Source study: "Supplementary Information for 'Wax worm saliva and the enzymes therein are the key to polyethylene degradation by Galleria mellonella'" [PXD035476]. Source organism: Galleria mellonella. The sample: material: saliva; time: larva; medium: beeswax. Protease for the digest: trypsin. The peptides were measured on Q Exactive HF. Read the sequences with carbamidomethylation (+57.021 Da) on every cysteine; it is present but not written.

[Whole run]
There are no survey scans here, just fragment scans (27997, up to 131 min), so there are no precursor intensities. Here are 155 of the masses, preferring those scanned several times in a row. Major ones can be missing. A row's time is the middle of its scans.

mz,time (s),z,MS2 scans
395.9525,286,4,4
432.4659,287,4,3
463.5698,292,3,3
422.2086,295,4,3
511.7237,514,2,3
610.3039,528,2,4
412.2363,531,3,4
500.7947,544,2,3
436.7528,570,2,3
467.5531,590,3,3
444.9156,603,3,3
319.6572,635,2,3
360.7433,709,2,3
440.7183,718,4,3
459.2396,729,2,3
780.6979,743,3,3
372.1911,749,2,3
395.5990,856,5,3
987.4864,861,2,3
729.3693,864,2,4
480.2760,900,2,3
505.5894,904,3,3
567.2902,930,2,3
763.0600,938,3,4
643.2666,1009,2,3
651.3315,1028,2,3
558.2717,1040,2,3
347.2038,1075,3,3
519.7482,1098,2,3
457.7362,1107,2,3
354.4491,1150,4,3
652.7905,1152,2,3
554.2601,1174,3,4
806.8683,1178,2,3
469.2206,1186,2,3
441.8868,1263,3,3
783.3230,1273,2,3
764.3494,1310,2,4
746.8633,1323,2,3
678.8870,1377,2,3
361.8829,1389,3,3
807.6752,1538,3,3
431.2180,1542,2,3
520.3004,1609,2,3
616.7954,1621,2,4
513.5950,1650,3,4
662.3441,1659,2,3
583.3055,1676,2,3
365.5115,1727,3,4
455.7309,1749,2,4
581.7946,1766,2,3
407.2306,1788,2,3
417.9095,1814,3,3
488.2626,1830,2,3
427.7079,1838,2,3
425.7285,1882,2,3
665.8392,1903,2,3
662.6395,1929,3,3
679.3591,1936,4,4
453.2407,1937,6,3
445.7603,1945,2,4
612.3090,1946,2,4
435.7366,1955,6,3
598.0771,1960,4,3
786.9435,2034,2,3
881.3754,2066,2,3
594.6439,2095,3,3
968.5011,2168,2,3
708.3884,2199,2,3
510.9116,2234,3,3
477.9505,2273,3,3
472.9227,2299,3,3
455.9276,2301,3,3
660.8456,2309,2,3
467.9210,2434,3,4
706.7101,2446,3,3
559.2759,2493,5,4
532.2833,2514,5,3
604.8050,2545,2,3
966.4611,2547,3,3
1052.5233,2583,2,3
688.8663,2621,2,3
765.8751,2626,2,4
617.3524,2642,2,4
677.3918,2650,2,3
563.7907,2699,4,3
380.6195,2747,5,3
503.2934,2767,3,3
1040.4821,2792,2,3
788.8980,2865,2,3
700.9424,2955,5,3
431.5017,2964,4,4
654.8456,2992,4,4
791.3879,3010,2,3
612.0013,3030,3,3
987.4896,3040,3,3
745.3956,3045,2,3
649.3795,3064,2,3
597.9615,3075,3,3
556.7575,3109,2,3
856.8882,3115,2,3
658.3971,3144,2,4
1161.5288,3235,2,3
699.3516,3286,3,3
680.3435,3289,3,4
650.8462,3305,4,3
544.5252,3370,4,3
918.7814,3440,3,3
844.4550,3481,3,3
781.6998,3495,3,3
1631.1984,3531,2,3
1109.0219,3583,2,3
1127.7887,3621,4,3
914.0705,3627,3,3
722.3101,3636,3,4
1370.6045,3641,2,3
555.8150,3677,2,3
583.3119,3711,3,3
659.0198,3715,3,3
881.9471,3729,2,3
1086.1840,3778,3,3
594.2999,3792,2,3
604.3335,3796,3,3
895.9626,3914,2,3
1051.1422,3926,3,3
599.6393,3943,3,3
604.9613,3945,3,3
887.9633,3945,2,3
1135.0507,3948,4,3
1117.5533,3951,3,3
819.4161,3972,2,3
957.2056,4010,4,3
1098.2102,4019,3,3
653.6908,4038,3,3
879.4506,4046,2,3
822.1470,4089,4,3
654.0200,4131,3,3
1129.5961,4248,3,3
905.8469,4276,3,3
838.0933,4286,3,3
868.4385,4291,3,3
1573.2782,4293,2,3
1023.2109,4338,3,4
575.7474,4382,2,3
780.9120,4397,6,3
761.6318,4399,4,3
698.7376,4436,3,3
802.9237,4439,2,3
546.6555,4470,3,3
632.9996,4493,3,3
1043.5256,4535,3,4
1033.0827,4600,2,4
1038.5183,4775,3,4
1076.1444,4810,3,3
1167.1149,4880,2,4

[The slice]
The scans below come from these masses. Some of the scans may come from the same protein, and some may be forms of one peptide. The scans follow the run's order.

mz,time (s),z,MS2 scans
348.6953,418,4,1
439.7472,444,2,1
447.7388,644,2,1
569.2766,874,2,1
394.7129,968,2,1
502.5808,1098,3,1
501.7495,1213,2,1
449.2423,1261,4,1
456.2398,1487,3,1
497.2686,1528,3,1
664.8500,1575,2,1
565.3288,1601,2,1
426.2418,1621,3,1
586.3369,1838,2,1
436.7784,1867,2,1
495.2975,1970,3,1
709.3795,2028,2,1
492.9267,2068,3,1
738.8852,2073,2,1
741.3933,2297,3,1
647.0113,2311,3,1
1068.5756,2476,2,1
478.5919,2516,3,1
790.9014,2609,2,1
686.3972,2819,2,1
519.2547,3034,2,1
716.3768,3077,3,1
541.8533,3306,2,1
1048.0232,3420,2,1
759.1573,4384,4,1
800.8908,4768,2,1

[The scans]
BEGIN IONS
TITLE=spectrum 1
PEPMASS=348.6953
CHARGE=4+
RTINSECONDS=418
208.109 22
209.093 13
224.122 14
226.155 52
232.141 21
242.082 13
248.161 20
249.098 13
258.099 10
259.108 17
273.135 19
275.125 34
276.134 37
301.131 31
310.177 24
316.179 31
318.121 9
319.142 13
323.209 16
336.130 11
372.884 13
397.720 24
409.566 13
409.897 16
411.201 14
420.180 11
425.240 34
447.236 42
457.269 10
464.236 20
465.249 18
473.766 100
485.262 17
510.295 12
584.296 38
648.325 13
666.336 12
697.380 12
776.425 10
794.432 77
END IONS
First choice: FQPPKPIHHYK, 0.99
Source protein: Carboxylic ester hydrolase (LOC113514898, A0ABM3MDP7)
Fragment ions: y3^2 = 224.122 | b2-NH3 = 259.108 | b2 = 276.134 | y2 = 310.177 | internal-PPK = 323.209 | y9^3 = 372.884 | y6^2 = 397.720 | y3 = 447.236 | internal-PIHH = 485.262 | y8^2 = 510.295 | y4 = 584.296 | internal-PIHHY = 648.325 | y5 = 697.380 | y6 = 794.432

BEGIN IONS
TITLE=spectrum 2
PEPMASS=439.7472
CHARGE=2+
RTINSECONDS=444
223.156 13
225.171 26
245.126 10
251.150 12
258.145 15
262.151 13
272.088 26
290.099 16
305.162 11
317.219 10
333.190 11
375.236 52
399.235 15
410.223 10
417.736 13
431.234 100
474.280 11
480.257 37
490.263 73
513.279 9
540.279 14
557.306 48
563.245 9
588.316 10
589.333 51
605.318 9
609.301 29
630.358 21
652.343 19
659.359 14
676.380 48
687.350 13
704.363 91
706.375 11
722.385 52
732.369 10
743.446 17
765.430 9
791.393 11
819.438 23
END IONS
First choice: RLETGFR, 0.99
Source protein: D-altritol 5-dehydrogenase-like (LOC113512243, A0ABM3MBY8)
Fragment ions: y2-NH3 = 305.162 | b3 = 399.235 | parent-NH3^2 = 431.234 | y4 = 480.257 | b5-NH3 = 540.279 | b5 = 557.306 | y5 = 609.301 | b6-NH3 = 687.350 | y6 = 722.385

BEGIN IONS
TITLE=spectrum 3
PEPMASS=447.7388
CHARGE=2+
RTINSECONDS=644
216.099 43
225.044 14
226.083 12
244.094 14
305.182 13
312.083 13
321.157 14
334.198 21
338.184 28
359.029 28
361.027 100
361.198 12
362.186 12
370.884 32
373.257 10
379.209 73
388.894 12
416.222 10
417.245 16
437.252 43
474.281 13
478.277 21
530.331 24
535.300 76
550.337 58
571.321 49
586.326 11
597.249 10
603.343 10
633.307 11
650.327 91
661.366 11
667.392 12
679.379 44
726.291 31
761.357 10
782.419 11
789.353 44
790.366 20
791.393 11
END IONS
First choice: NTEIVYR, 0.80
Source protein: a variant or close relative of Leukotriene A-4 hydrolase-like (LOC113521756, A0A6J1X1Z8), if the peptide is right
Fragment ions: b2 = 216.099 | y2-NH3 = 321.157 | y2 = 338.184 | y3 = 437.252 | y4 = 550.337 | y5-H2O = 661.366 | y5 = 679.379

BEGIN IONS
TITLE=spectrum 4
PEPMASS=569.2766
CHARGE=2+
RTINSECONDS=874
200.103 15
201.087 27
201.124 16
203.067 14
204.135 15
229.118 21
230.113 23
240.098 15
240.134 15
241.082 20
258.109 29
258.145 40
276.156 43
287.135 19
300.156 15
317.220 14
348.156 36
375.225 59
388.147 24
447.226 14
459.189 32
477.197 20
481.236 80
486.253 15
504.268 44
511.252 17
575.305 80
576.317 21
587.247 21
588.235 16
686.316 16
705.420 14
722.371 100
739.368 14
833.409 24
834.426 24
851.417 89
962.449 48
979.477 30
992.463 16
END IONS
First choice: SAQEFAEVEK, 0.99
Source protein: Leukotriene A-4 hydrolase-like (LOC113521756, A0A6J1X1Z8)
Fragment ions: internal-AQ = 200.103 | internal-AE = 201.087 | internal-EV-CO = 201.124 | internal-EV = 229.118 | internal-QE-CO = 230.113 | internal-QE-H2O = 240.098 | internal-QE = 258.109 | y2-H2O = 258.145 | y2 = 276.156 | b3 = 287.135 | internal-AEV = 300.156 | internal-EFA = 348.156 | y3 = 375.225 | internal-FAEV = 447.226 | internal-EFAE = 477.197 | y8-H2O^2 = 481.236 | y4-H2O = 486.253 | y4 = 504.268 | y5 = 575.305 | y6 = 722.371 | y7-H2O = 833.409 | y7 = 851.417 | y8-NH3 = 962.449 | y8 = 979.477

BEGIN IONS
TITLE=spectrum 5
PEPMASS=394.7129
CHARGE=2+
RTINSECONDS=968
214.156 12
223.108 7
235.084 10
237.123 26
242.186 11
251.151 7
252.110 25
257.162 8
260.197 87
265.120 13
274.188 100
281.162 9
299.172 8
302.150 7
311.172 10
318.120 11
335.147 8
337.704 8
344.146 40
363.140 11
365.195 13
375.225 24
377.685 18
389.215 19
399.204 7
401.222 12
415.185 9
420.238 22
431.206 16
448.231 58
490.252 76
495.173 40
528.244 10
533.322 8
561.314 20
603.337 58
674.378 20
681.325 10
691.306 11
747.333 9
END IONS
First choice: NALDDLK, 0.90
Source protein: D-altritol 5-dehydrogenase-like (LOC113512243, A0ABM3MBY8)
Fragment ions: y2-H2O = 242.186 | y2 = 260.197 | b3-H2O = 281.162 | b3 = 299.172 | internal-LDD = 344.146 | y3 = 375.225 | internal-ALDD = 415.185 | y4 = 490.252 | y5 = 603.337 | y6 = 674.378

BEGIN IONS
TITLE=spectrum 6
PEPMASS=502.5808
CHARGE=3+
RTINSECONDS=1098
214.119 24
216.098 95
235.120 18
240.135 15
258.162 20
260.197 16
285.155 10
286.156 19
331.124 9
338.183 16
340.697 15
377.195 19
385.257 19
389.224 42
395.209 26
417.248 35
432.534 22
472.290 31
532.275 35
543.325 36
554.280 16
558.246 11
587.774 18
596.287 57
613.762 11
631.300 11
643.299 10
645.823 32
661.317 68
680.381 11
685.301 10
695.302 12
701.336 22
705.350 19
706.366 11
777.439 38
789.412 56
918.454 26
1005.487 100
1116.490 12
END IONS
First choice: SQVWSEKEDIER, 0.99
Source protein: Leukotriene A-4 hydrolase-like (LOC113521756, A0A6J1X1Z8)
Fragment ions: b2 = 216.098 | internal-VW-CO = 258.162 | internal-VW = 286.156 | y6^2 = 395.209 | y3 = 417.248 | y4 = 532.275 | y9-NH3^2 = 587.774 | y9^2 = 596.287 | y10^2 = 645.823 | y5 = 661.317 | y11-NH3^2 = 701.336 | y6 = 789.412 | y7 = 918.454 | y8 = 1005.487

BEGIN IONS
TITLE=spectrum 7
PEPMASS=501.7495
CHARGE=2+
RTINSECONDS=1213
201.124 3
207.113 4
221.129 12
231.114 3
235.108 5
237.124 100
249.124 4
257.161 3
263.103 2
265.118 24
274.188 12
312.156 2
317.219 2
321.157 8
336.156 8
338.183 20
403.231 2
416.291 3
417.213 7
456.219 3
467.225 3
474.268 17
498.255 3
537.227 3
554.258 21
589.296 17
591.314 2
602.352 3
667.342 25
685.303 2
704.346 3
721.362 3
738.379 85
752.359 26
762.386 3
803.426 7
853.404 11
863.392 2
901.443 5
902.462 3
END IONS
First choice: TYALSEYR, 0.99
Source protein: D-altritol 5-dehydrogenase-like (LOC113512243, A0ABM3MBY8)
Fragment ions: internal-LS = 201.124 | internal-YA-CO = 207.113 | internal-YA = 235.108 | a2 = 237.124 | b2 = 265.118 | y2-NH3 = 321.157 | b3 = 336.156 | y2 = 338.183 | y3 = 467.225 | y4-NH3 = 537.227 | y4 = 554.258 | y5 = 667.342 | y6 = 738.379 | y7 = 901.443

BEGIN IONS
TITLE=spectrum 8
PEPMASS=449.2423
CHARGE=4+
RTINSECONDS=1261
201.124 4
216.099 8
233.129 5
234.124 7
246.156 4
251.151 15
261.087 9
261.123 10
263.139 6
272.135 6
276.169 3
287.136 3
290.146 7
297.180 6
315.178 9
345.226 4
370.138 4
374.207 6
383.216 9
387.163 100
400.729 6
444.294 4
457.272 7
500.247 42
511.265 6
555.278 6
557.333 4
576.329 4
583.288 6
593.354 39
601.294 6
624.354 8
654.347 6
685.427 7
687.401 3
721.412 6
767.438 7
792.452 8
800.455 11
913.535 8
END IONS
First choice: IHPYLYSQAQPIHAR, 0.99
Source protein: Leukotriene A-4 hydrolase-like (LOC113521756, A0A6J1X1Z8)
Fragment ions: y2 = 246.156 | b2 = 251.151 | internal-SQA = 287.136 | y5^2 = 297.180 | internal-PYL = 374.207 | y3 = 383.216 | b4 = 511.265 | y5-NH3 = 576.329 | y5 = 593.354 | b5 = 624.354 | y6 = 721.412 | y7 = 792.452

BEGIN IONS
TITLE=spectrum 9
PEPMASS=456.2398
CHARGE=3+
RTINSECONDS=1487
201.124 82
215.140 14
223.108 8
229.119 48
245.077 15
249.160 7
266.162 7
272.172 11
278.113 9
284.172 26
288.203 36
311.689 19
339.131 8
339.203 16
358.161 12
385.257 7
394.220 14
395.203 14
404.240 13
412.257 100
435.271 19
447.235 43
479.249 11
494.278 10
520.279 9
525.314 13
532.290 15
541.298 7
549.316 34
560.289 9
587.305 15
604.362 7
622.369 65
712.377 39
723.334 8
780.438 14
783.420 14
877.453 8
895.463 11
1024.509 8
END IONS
First choice: IDLEDGTPLQHK via the M+1 peak, 0.99
Source protein: Leukotriene A-4 hydrolase-like (LOC113521756, A0A6J1X1Z8)
Fragment ions: a2 = 201.124 | b2 = 229.119 | y2-H2O = 266.162 | y2 = 284.172 | y5^2 = 311.689 | internal-PLQ = 339.203 | internal-DLE = 358.161 | y3-H2O = 394.220 | y3-NH3 = 395.203 | y4 = 525.314 | y10-H2O^2 = 560.289 | y5 = 622.369 | y7 = 780.438 | y8-H2O = 877.453 | y8 = 895.463 | y9 = 1024.509

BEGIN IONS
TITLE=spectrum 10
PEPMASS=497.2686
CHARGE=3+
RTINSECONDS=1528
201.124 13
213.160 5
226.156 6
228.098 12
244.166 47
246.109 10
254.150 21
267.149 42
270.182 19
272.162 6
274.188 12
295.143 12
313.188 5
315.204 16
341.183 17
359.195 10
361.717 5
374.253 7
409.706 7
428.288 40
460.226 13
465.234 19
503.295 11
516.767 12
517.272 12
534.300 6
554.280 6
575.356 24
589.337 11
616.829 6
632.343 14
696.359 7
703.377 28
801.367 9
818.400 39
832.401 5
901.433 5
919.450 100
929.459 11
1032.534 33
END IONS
First choice: VSASLITDAEEAKR, 0.99
Source protein: Leukotriene A-4 hydrolase-like (LOC113521756, A0A6J1X1Z8)
Fragment ions: internal-SL = 201.124 | internal-SAS-H2O = 228.098 | internal-SAS = 246.109 | internal-ASL-H2O = 254.150 | internal-ASL = 272.162 | internal-SASL = 359.195 | y3 = 374.253 | y7^2 = 409.706 | y8^2 = 460.226 | y4 = 503.295 | y9^2 = 516.767 | y9^2+i = 517.272 | y11^2 = 616.829 | y5 = 632.343 | y6 = 703.377 | y7-NH3 = 801.367 | y7 = 818.400 | y8-H2O = 901.433 | y8 = 919.450 | y9 = 1032.534

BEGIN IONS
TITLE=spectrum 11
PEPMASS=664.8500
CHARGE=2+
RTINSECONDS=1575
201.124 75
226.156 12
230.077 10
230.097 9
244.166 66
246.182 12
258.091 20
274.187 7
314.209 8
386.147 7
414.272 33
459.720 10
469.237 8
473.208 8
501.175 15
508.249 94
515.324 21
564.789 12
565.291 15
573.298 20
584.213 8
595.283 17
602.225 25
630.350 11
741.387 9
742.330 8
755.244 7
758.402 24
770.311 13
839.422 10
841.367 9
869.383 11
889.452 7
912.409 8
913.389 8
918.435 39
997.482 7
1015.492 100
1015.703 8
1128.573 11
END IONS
First choice: SILPCQDTPAVK, 0.99
Source protein: Leukotriene A-4 hydrolase-like (LOC113521756, A0A6J1X1Z8)
Fragment ions: b2 = 201.124 | internal-PC-CO = 230.097 | y2 = 246.182 | internal-PC = 258.091 | b3 = 314.209 | internal-PCQ = 386.147 | y4 = 414.272 | y8^2 = 459.720 | internal-PCQD = 501.175 | y9^2 = 508.249 | y5 = 515.324 | y10^2 = 564.789 | y10^2+i = 565.291 | internal-PCQDT = 602.225 | y6 = 630.350 | y7-NH3 = 741.387 | y7 = 758.402 | y8 = 918.435 | y9-H2O = 997.482 | y9 = 1015.492 | y10 = 1128.573

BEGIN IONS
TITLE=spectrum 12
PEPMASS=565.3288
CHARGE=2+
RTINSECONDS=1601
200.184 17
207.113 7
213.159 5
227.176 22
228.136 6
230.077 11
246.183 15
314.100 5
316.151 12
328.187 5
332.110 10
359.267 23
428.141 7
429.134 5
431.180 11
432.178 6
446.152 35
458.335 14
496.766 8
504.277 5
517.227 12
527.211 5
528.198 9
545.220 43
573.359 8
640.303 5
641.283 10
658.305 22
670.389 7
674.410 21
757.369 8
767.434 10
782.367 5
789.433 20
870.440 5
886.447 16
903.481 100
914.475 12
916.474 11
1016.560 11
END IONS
First choice: LINDTDVIVK, 0.99
Source protein: D-altritol 5-dehydrogenase-like (LOC113512243, A0ABM3MBY8)
Fragment ions: internal-VI = 213.159 | b2 = 227.176 | internal-IN = 228.136 | internal-ND = 230.077 | y2 = 246.183 | internal-DTD-H2O = 314.100 | internal-TDV = 316.151 | internal-DVI = 328.187 | internal-DTD = 332.110 | y3 = 359.267 | internal-DTDV = 431.180 | internal-NDTD = 446.152 | y4 = 458.335 | y5 = 573.359 | y6 = 674.410 | y7 = 789.433 | y8-NH3 = 886.447 | y8 = 903.481 | y9 = 1016.560

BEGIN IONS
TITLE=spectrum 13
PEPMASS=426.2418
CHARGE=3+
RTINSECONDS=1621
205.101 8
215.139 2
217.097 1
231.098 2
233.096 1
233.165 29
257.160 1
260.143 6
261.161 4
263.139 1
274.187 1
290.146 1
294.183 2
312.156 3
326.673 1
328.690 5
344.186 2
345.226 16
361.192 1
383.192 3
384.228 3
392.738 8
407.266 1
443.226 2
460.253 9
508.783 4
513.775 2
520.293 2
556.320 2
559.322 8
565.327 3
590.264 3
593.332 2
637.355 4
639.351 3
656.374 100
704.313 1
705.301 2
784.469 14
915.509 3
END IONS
First choice: FLTMKPVDAVR, 0.99
Source protein: Carboxylic ester hydrolase (LOC113514898, A0ABM3MDP7)
Fragment ions: internal-TM-CO = 205.101 | internal-LT = 215.139 | internal-TM = 233.096 | a2 = 233.165 | y2-NH3 = 257.160 | internal-MK = 260.143 | b2 = 261.161 | y2 = 274.187 | internal-PVD = 312.156 | y6^2 = 328.690 | y3 = 345.226 | internal-TMK = 361.192 | internal-PVDA = 383.192 | y7-NH3^2 = 384.228 | y7^2 = 392.738 | y4-NH3 = 443.226 | y4 = 460.253 | y9^2 = 508.783 | y10-H2O^2 = 556.320 | y5 = 559.322 | y10^2 = 565.327 | y6-NH3 = 639.351 | y6 = 656.374 | y7 = 784.469 | y8 = 915.509

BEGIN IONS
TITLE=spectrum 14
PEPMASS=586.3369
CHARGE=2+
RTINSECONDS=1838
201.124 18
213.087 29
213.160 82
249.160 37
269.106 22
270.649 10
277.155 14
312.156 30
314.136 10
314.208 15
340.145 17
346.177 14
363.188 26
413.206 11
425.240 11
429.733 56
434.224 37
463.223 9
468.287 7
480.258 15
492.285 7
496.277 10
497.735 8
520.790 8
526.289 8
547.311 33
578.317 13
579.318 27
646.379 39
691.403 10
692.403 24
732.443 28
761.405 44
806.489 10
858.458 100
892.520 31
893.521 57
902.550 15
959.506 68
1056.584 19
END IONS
First choice: LVTPDVLASEK, 0.99
Source protein: D-altritol 5-dehydrogenase-like (LOC113512243, A0ABM3MBY8)
Fragment ions: internal-VT = 201.124 | internal-PD = 213.087 | b2 = 213.160 | internal-PDV = 312.156 | internal-TPD = 314.136 | b3 = 314.208 | y3 = 363.188 | internal-VTPD = 413.206 | internal-PDVL = 425.240 | y8^2 = 429.733 | y4 = 434.224 | y9^2 = 480.258 | internal-PDVLA = 496.277 | y10-H2O^2 = 520.790 | b5 = 526.289 | y5 = 547.311 | y6 = 646.379 | y7 = 761.405 | y8 = 858.458 | y9 = 959.506

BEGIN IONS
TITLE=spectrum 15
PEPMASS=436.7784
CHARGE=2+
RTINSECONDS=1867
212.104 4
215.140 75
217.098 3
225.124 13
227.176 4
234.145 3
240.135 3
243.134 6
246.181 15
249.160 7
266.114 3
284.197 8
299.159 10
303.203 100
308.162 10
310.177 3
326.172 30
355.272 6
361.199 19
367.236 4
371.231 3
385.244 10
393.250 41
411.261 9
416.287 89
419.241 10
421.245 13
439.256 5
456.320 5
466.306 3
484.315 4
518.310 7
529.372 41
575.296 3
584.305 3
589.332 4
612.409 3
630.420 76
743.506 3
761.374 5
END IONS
First choice: ELTLIGVK, 0.99
Source protein: D-altritol 5-dehydrogenase-like (LOC113512243, A0ABM3MBY8)
Fragment ions: a2 = 215.140 | b2-H2O = 225.124 | internal-LI = 227.176 | b2 = 243.134 | y2 = 246.181 | internal-LIG = 284.197 | y3 = 303.203 | b3-H2O = 326.172 | internal-TLIG = 385.244 | y4 = 416.287 | b4-H2O = 439.256 | y5 = 529.372 | y6-H2O = 612.409 | y6 = 630.420 | y7 = 743.506

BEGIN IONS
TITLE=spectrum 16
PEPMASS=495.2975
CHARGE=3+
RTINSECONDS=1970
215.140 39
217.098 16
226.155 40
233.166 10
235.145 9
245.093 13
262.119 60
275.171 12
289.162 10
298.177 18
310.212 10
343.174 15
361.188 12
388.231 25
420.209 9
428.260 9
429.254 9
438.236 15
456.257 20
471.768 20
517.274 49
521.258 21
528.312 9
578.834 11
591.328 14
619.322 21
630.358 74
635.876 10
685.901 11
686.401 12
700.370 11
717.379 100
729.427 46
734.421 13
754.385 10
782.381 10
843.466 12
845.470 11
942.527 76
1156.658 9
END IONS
First choice: LTITLPKPVTTGDK, 0.99
Source protein: Leukotriene A-4 hydrolase-like (LOC113521756, A0A6J1X1Z8)
Fragment ions: b2 = 215.140 | internal-PVT = 298.177 | b3-H2O = 310.212 | y4 = 420.209 | y9^2 = 471.768 | y5 = 521.258 | y10^2 = 528.312 | y11^2 = 578.834 | y13^2 = 685.901 | y13^2+i = 686.401 | y7 = 717.379 | y8 = 845.470 | y9 = 942.527 | y11 = 1156.658
Probable second peptide in the scan: RGEIYYYVYQK, 3+, precursor 494.59. Ions: y2 = 275.171 | b3 = 343.174 | y3 = 438.236 | b4 = 456.257 | b5 = 619.322 | y5 = 700.370 | b6 = 782.381

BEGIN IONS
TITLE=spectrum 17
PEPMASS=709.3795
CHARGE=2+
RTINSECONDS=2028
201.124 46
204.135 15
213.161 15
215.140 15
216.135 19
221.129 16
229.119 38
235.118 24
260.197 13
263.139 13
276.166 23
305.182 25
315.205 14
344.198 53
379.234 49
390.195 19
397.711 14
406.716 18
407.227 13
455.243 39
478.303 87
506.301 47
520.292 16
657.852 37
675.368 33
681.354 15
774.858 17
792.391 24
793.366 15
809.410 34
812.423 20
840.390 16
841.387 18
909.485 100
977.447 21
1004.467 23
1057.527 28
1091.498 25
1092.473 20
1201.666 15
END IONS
First choice: LTFFPHSVVAGDK, 0.90
Source protein: Leukotriene A-4 hydrolase-like (LOC113521756, A0A6J1X1Z8)
Fragment ions: b2 = 215.140 | b3-H2O = 344.198 | y4 = 390.195 | y8-H2O^2 = 397.711 | y8^2 = 406.716 | y9^2 = 455.243 | y7 = 675.368 | y8 = 812.423 | y9 = 909.485

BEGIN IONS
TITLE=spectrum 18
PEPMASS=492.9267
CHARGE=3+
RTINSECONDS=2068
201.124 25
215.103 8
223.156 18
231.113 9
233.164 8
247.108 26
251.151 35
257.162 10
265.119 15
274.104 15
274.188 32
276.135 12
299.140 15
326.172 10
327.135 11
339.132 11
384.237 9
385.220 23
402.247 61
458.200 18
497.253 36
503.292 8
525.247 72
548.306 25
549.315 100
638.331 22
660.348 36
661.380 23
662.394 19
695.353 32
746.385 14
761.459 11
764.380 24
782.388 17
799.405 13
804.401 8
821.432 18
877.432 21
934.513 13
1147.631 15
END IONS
First choice: EYLHLGSQFQVR, 0.90
Source protein: Carboxylic ester hydrolase (LOC113514898, A0ABM3MDP7)
Fragment ions: internal-LH-CO = 223.156 | internal-LH = 251.151 | y2-NH3 = 257.162 | a2 = 265.119 | y2 = 274.188 | internal-QF = 276.135 | y3-H2O = 384.237 | y3-NH3 = 385.220 | y3 = 402.247 | b4-H2O = 525.247 | y4 = 549.315 | b5-H2O = 638.331 | y5-NH3 = 660.348 | b6-H2O = 695.353 | b7-H2O = 782.388 | y7-NH3 = 804.401 | y7 = 821.432 | y8 = 934.513

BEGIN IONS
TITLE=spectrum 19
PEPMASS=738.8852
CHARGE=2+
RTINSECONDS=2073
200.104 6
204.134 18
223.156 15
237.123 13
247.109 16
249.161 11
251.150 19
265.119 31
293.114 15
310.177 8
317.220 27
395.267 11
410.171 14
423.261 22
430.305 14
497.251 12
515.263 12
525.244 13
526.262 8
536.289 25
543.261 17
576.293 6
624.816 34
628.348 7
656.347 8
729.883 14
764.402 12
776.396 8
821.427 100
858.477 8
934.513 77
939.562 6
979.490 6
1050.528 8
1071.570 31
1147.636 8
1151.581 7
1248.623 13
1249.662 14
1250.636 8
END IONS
First choice: EYLHLGSQFQVR, 0.90
Source protein: Carboxylic ester hydrolase (LOC113514898, A0ABM3MDP7)
Fragment ions: internal-LH-CO = 223.156 | internal-LH = 251.150 | a2 = 265.119 | b2 = 293.114 | a4 = 515.263 | b4-H2O = 525.244 | y9^2 = 536.289 | b4 = 543.261 | a5 = 628.348 | b5 = 656.347 | parent-H2O^2 = 729.883 | y6 = 764.402 | y7 = 821.427 | y8 = 934.513 | y9 = 1071.570

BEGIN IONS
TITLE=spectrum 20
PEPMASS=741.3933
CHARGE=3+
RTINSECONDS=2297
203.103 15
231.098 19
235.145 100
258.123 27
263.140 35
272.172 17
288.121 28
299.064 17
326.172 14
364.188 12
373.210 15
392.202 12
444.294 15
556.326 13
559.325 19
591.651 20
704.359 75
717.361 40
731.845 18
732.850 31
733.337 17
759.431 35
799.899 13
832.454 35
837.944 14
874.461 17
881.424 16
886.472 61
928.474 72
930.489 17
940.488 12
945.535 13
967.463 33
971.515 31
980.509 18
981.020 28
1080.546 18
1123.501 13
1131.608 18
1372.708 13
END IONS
First choice: YVTSPSASGLQWLKPSQTSGK, 0.90
Source protein: Leukotriene A-4 hydrolase-like (LOC113521756, A0A6J1X1Z8)
Fragment ions: a2 = 235.145 | b2 = 263.140 | b3 = 364.188 | internal-QWLK = 556.326 | y7 = 704.359 | y8 = 832.454 | y16^2 = 837.944 | y17^2 = 886.472 | y9 = 945.535 | y19-H2O^2 = 971.515 | y19^2 = 980.509 | y10 = 1131.608

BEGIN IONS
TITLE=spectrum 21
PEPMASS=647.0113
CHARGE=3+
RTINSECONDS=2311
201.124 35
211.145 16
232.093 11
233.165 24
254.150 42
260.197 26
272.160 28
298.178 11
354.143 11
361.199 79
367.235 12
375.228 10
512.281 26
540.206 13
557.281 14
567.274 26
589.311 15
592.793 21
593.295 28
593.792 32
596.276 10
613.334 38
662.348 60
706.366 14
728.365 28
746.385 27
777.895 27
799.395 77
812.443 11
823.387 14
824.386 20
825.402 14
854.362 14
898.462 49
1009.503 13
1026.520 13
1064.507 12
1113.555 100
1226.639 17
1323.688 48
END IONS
First choice: AISISGSPISQVADTHDLK, 0.99
Source protein: Carboxylic ester hydrolase (LOC113514898, A0ABM3MDP7)
Fragment ions: internal-IS = 201.124 | internal-PI = 211.145 | internal-SGS = 232.093 | b3-H2O = 254.150 | y2 = 260.197 | b3 = 272.160 | internal-SPI = 298.178 | internal-DTH = 354.143 | b4-H2O = 367.235 | y3 = 375.228 | y4 = 512.281 | y10^2 = 557.281 | y5 = 613.334 | y12^2 = 662.348 | y6 = 728.365 | y15^2 = 777.895 | y7 = 799.395 | y8 = 898.462 | y9-NH3 = 1009.503 | y9 = 1026.520 | y10 = 1113.555 | y11 = 1226.639 | y12 = 1323.688

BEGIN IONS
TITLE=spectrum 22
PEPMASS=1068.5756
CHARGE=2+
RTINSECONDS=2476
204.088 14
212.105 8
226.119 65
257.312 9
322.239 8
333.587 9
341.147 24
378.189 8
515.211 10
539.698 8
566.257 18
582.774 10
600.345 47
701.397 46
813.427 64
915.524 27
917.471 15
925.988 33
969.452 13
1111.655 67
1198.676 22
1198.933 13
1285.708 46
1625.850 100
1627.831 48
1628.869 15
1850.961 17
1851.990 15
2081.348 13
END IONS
First choice: VSVPQPNESSPVTITPSGAIR, 0.90
Source protein: Carboxylic ester hydrolase (LOC113514898, A0ABM3MDP7)
Fragment ions: internal-PN = 212.105 | internal-PQ = 226.119 | internal-PNE = 341.147 | internal-PNESS = 515.211 | internal-PQPNE = 566.257 | y6 = 600.345 | y7 = 701.397 | y16^2 = 813.427 | y9 = 915.524 | y18-NH3^2 = 917.471 | y18^2 = 925.988 | y11 = 1111.655 | y12 = 1198.676 | y13 = 1285.708 | y16 = 1625.850 | y18 = 1850.961

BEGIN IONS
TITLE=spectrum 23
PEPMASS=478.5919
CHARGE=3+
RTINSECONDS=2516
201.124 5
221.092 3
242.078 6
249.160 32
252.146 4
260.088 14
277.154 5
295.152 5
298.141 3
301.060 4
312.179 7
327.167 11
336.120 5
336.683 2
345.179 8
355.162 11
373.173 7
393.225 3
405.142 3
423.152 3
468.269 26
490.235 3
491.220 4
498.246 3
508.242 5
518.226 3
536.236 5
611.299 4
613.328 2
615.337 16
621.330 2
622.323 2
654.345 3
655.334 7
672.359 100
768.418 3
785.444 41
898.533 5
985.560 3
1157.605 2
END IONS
First choice: LYGDSLIGFGVHR, 0.99
Source protein: Carboxylic ester hydrolase (LOC113514898, A0ABM3MDP7)
Fragment ions: internal-SL = 201.124 | internal-YG = 221.092 | internal-GDS-H2O = 242.078 | a2 = 249.160 | internal-GDS = 260.088 | b2 = 277.154 | y2-NH3 = 295.152 | y2 = 312.179 | internal-YGD = 336.120 | y6^2 = 336.683 | internal-GDSL = 373.173 | y7^2 = 393.225 | internal-YGDS = 423.152 | y4 = 468.269 | a5 = 508.242 | b5-H2O = 518.226 | b5 = 536.236 | y5 = 615.337 | y6-NH3 = 655.334 | y6 = 672.359 | y7-NH3 = 768.418 | y7 = 785.444 | y8 = 898.533 | y9 = 985.560 | y11 = 1157.605

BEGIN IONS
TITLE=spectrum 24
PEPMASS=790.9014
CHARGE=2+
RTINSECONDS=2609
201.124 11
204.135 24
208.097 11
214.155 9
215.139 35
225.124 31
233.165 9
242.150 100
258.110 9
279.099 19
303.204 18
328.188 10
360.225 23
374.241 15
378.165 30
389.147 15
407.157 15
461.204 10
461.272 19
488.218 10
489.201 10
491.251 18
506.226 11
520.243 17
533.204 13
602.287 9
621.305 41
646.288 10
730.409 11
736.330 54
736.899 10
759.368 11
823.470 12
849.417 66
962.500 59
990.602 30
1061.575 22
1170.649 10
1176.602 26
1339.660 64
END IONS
First choice: IQYDVIIDCTGVGK, 0.90
Source protein: D-altritol 5-dehydrogenase-like (LOC113512243, A0ABM3MBY8)
Fragment ions: y2 = 204.135 | a2 = 214.155 | b2-NH3 = 225.124 | b2 = 242.150 | internal-YD = 279.099 | y3 = 303.204 | internal-DVI = 328.188 | y4 = 360.225 | internal-YDV = 378.165 | internal-IDC = 389.147 | internal-QYD = 407.157 | y5 = 461.272 | internal-YDVI = 491.251 | internal-QYDV = 506.226 | b4 = 520.243 | b5-NH3 = 602.287 | y6 = 621.305 | y7 = 736.330 | y8 = 849.417 | y9 = 962.500 | y10 = 1061.575 | y11 = 1176.602 | y12 = 1339.660

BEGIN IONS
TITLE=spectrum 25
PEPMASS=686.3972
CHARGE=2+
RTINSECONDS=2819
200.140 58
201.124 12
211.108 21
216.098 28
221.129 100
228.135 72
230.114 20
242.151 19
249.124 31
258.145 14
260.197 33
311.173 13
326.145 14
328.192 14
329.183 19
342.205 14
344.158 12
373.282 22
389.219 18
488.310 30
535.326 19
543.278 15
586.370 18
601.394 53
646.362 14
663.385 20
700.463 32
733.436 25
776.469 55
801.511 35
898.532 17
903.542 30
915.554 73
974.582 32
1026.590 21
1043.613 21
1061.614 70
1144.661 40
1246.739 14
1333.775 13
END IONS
First choice: INTQNTVLDILK, 0.99
Source protein: Venom dipeptidyl peptidase 4 isoform X1 (LOC116413135, A0ABM3MK73)
Fragment ions: a2 = 200.140 | internal-TV = 201.124 | b2-NH3 = 211.108 | internal-NT = 216.098 | b2 = 228.135 | internal-TQ = 230.114 | y2 = 260.197 | b3-H2O = 311.173 | internal-NTQ-H2O = 326.145 | b3 = 329.183 | internal-LDI = 342.205 | internal-NTQ = 344.158 | y3 = 373.282 | y4 = 488.310 | y5 = 601.394 | y6 = 700.463 | y7 = 801.511 | y8-NH3 = 898.532 | y8 = 915.554 | y9-NH3 = 1026.590 | y9 = 1043.613 | y10 = 1144.661

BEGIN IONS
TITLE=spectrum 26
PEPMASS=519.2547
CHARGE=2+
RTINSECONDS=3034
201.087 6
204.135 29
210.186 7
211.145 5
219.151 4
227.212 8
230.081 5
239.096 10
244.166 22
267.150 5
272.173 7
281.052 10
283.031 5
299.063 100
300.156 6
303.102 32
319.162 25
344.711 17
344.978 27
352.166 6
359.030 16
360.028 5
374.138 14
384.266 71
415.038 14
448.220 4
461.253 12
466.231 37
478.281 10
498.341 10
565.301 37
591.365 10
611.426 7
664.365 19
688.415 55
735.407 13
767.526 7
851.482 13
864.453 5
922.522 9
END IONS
First choice: (ac)-MEAVVFDGK, 0.99
Source protein: D-altritol 5-dehydrogenase-like (LOC113512243, A0ABM3MBY8)
Fragment ions: y2 = 204.135 | internal-EAV = 300.156 | b2 = 303.102 | y3 = 319.162 | b3 = 374.138 | y4-H2O = 448.220 | y4 = 466.231 | y5 = 565.301 | y6 = 664.365 | y7 = 735.407 | y8 = 864.453

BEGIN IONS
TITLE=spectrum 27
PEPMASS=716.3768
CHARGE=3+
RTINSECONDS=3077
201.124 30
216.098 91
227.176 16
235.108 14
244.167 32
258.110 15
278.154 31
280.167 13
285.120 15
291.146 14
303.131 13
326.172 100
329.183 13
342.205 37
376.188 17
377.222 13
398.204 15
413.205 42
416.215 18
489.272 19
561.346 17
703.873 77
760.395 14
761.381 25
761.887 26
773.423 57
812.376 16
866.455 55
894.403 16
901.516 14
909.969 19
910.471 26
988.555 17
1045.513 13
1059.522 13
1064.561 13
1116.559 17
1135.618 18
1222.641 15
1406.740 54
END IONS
First choice: SGALSPLDPSSFSKPDLAVMK, 0.99
Source protein: Leukotriene A-4 hydrolase-like (LOC113521756, A0A6J1X1Z8)
Fragment ions: internal-LS = 201.124 | b3 = 216.098 | internal-SF = 235.108 | y2 = 278.154 | internal-PLD = 326.172 | b4 = 329.183 | y3 = 377.222 | b5-H2O = 398.204 | internal-SPLD = 413.205 | b5 = 416.215 | y5 = 561.346 | y13^2 = 703.873 | y14^2 = 761.381 | y14^2+i = 761.887 | y7 = 773.423 | y16^2 = 866.455 | y8 = 901.516 | y17^2 = 909.969 | y17^2+i = 910.471 | y9 = 988.555 | y10 = 1135.618 | y11 = 1222.641 | y13 = 1406.740

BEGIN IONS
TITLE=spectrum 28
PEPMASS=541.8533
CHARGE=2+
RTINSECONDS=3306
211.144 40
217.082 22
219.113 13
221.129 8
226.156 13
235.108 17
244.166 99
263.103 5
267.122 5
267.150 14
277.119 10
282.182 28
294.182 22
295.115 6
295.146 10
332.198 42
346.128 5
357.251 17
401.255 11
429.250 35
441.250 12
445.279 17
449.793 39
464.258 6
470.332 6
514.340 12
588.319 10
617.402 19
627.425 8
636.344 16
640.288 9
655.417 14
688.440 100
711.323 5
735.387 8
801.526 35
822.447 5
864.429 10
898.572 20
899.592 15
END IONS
First choice: LAPIAFILPK, 0.99
Source protein: Carboxylic ester hydrolase (LOC113514898, A0ABM3MDP7)
Fragment ions: internal-PI = 211.144 | internal-AF = 219.113 | y2-H2O = 226.156 | y2 = 244.166 | b3 = 282.182 | internal-IAF = 332.198 | y3 = 357.251 | internal-PIAF = 429.250 | internal-IAFI = 445.279 | y8^2 = 449.793 | y4 = 470.332 | y5 = 617.402 | internal-PIAFIL = 655.417 | y6 = 688.440 | y7 = 801.526 | y8 = 898.572
Probable second peptide in the scan: SEEFFFFK, 2+, precursor 540.76. Ions: b2 = 217.082 | y2 = 294.182 | b3 = 346.128 | y3 = 441.250 | y4 = 588.319 | y5 = 735.387 | y6 = 864.429

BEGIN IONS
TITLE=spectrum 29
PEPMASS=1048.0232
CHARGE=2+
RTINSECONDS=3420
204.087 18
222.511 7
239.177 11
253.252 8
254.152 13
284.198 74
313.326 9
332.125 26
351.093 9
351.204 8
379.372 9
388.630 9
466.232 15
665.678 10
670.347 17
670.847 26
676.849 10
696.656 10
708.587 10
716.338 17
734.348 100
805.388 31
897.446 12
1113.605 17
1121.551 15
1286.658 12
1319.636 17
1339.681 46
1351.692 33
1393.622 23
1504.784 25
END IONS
First choice: LASLGFLSTGDEVAPGNN(deam)GFK, 0.85
Source protein: Carboxylic ester hydrolase (LOC113514898, A0ABM3MDP7)
Fragment ions: b3-H2O = 254.152 | y3 = 351.204 | y4 = 466.232 | y7 = 734.348 | y8 = 805.388 | y14 = 1393.622

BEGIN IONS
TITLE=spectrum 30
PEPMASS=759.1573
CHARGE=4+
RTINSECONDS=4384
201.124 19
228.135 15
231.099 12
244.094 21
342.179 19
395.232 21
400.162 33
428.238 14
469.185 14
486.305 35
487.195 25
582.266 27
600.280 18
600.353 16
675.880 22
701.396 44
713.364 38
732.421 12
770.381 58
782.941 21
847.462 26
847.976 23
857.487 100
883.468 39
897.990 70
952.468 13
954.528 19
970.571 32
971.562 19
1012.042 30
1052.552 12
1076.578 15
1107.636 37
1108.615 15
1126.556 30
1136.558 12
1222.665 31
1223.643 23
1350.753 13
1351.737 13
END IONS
First choice: DFHSLLGLQDLTETIKDHLGVTNPLTR, 0.99
Source protein: Leukotriene A-4 hydrolase-like (LOC113521756, A0A6J1X1Z8)
Fragment ions: internal-SL = 201.124 | internal-TE = 231.099 | internal-QD = 244.094 | b3 = 400.162 | b4-H2O = 469.185 | y4 = 486.305 | b4 = 487.195 | b5-H2O = 582.266 | b5 = 600.280 | y5 = 600.353 | y12^2 = 675.880 | y6 = 701.396 | b6 = 713.364 | y13^2 = 732.421 | b7 = 770.381 | y14^2 = 782.941 | y15^2 = 847.462 | y8 = 857.487 | b8 = 883.468 | y16^2 = 897.990 | y17^2 = 954.528 | y9 = 970.571 | y18^2 = 1012.042 | y10 = 1107.636 | b10 = 1126.556 | y11 = 1222.665 | y12 = 1350.753

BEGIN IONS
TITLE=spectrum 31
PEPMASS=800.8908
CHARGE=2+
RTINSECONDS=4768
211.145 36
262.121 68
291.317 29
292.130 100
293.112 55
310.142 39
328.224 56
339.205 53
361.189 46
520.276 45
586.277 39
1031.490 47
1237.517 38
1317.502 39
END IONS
First choice: FNVWEELYPIQY, 0.90
Source protein: Carboxylic ester hydrolase (LOC113514898, A0ABM3MDP7)
Fragment ions: b2 = 262.121 | y2-H2O = 292.130 | y2-NH3 = 293.112 | y2 = 310.142 | internal-PIQ = 339.205 | b3 = 361.189 | y4 = 520.276

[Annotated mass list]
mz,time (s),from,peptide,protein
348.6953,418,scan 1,FQPPKPIHHYK,Carboxylic ester hydrolase (A0ABM3MDP7)
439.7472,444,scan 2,RLETGFR,D-altritol 5-dehydrogenase-like (A0ABM3MBY8)
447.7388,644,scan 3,NTEIVYR (uncertain),"a variant or close relative of Leukotriene A-4 hydrolase-like (A0A6J1X1Z8), if the peptide is right"
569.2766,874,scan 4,SAQEFAEVEK,Leukotriene A-4 hydrolase-like (A0A6J1X1Z8)
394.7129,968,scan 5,NALDDLK,D-altritol 5-dehydrogenase-like (A0ABM3MBY8)
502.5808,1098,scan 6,SQVWSEKEDIER,Leukotriene A-4 hydrolase-like (A0A6J1X1Z8)
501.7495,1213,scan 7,TYALSEYR,D-altritol 5-dehydrogenase-like (A0ABM3MBY8)
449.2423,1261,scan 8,IHPYLYSQAQPIHAR,Leukotriene A-4 hydrolase-like (A0A6J1X1Z8)
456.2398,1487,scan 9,IDLEDGTPLQHK via the M+1 peak,Leukotriene A-4 hydrolase-like (A0A6J1X1Z8)
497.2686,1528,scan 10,VSASLITDAEEAKR,Leukotriene A-4 hydrolase-like (A0A6J1X1Z8)
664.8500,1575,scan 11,SILPCQDTPAVK,Leukotriene A-4 hydrolase-like (A0A6J1X1Z8)
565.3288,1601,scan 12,LINDTDVIVK,D-altritol 5-dehydrogenase-like (A0ABM3MBY8)
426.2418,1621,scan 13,FLTMKPVDAVR,Carboxylic ester hydrolase (A0ABM3MDP7)
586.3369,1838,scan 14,LVTPDVLASEK,D-altritol 5-dehydrogenase-like (A0ABM3MBY8)
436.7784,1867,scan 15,ELTLIGVK,D-altritol 5-dehydrogenase-like (A0ABM3MBY8)
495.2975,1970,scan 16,LTITLPKPVTTGDK,Leukotriene A-4 hydrolase-like (A0A6J1X1Z8)
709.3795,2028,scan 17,LTFFPHSVVAGDK,Leukotriene A-4 hydrolase-like (A0A6J1X1Z8)
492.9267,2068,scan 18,EYLHLGSQFQVR,Carboxylic ester hydrolase (A0ABM3MDP7)
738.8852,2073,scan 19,EYLHLGSQFQVR,Carboxylic ester hydrolase (A0ABM3MDP7)
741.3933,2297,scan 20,YVTSPSASGLQWLKPSQTSGK,Leukotriene A-4 hydrolase-like (A0A6J1X1Z8)
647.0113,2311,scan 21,AISISGSPISQVADTHDLK,Carboxylic ester hydrolase (A0ABM3MDP7)
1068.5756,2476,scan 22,VSVPQPNESSPVTITPSGAIR,Carboxylic ester hydrolase (A0ABM3MDP7)
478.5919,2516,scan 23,LYGDSLIGFGVHR,Carboxylic ester hydrolase (A0ABM3MDP7)
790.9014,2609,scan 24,IQYDVIIDCTGVGK,D-altritol 5-dehydrogenase-like (A0ABM3MBY8)
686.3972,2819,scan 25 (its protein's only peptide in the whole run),INTQNTVLDILK,Venom dipeptidyl peptidase 4 isoform X1 (A0ABM3MK73) (rests on one peptide)
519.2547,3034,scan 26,(ac)-MEAVVFDGK,D-altritol 5-dehydrogenase-like (A0ABM3MBY8)
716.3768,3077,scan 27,SGALSPLDPSSFSKPDLAVMK,Leukotriene A-4 hydrolase-like (A0A6J1X1Z8)
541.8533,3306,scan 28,LAPIAFILPK,Carboxylic ester hydrolase (A0ABM3MDP7)
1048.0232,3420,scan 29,LASLGFLSTGDEVAPGNN(deam)GFK,Carboxylic ester hydrolase (A0ABM3MDP7)
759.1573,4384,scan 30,DFHSLLGLQDLTETIKDHLGVTNPLTR,Leukotriene A-4 hydrolase-like (A0A6J1X1Z8)
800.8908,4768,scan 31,FNVWEELYPIQY,Carboxylic ester hydrolase (A0ABM3MDP7)

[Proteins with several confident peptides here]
- Scans 1, 13, 18, 19, 21, 22, 23, 28, 29 and 31: 9 peptides of Carboxylic ester hydrolase (LOC113514898, A0ABM3MDP7). These scans cover residues 26-46, 76-86, 168-188, 239-257, 320-330, 372-381, 415-427, 535-546 and 554-565 of its 565 residues.
- Scans 2, 5, 7, 12, 14, 15, 24 and 26: 8 peptides of D-altritol 5-dehydrogenase-like (LOC113512243, A0ABM3MBY8). These scans cover residues 1-9, 24-33, 210-241, 279-286 and 316-330 of its 342 residues.
- Scans 4, 6, 8, 9, 10, 11, 16, 17, 20, 27 and 30: 11 peptides of Leukotriene A-4 hydrolase-like (LOC113521756, A0A6J1X1Z8). These scans cover residues 26-46, 90-101, 113-126, 133-180, 238-259, 295-307, 348-361 and 364-390 of its 631 residues. Scan 3 may belong here too.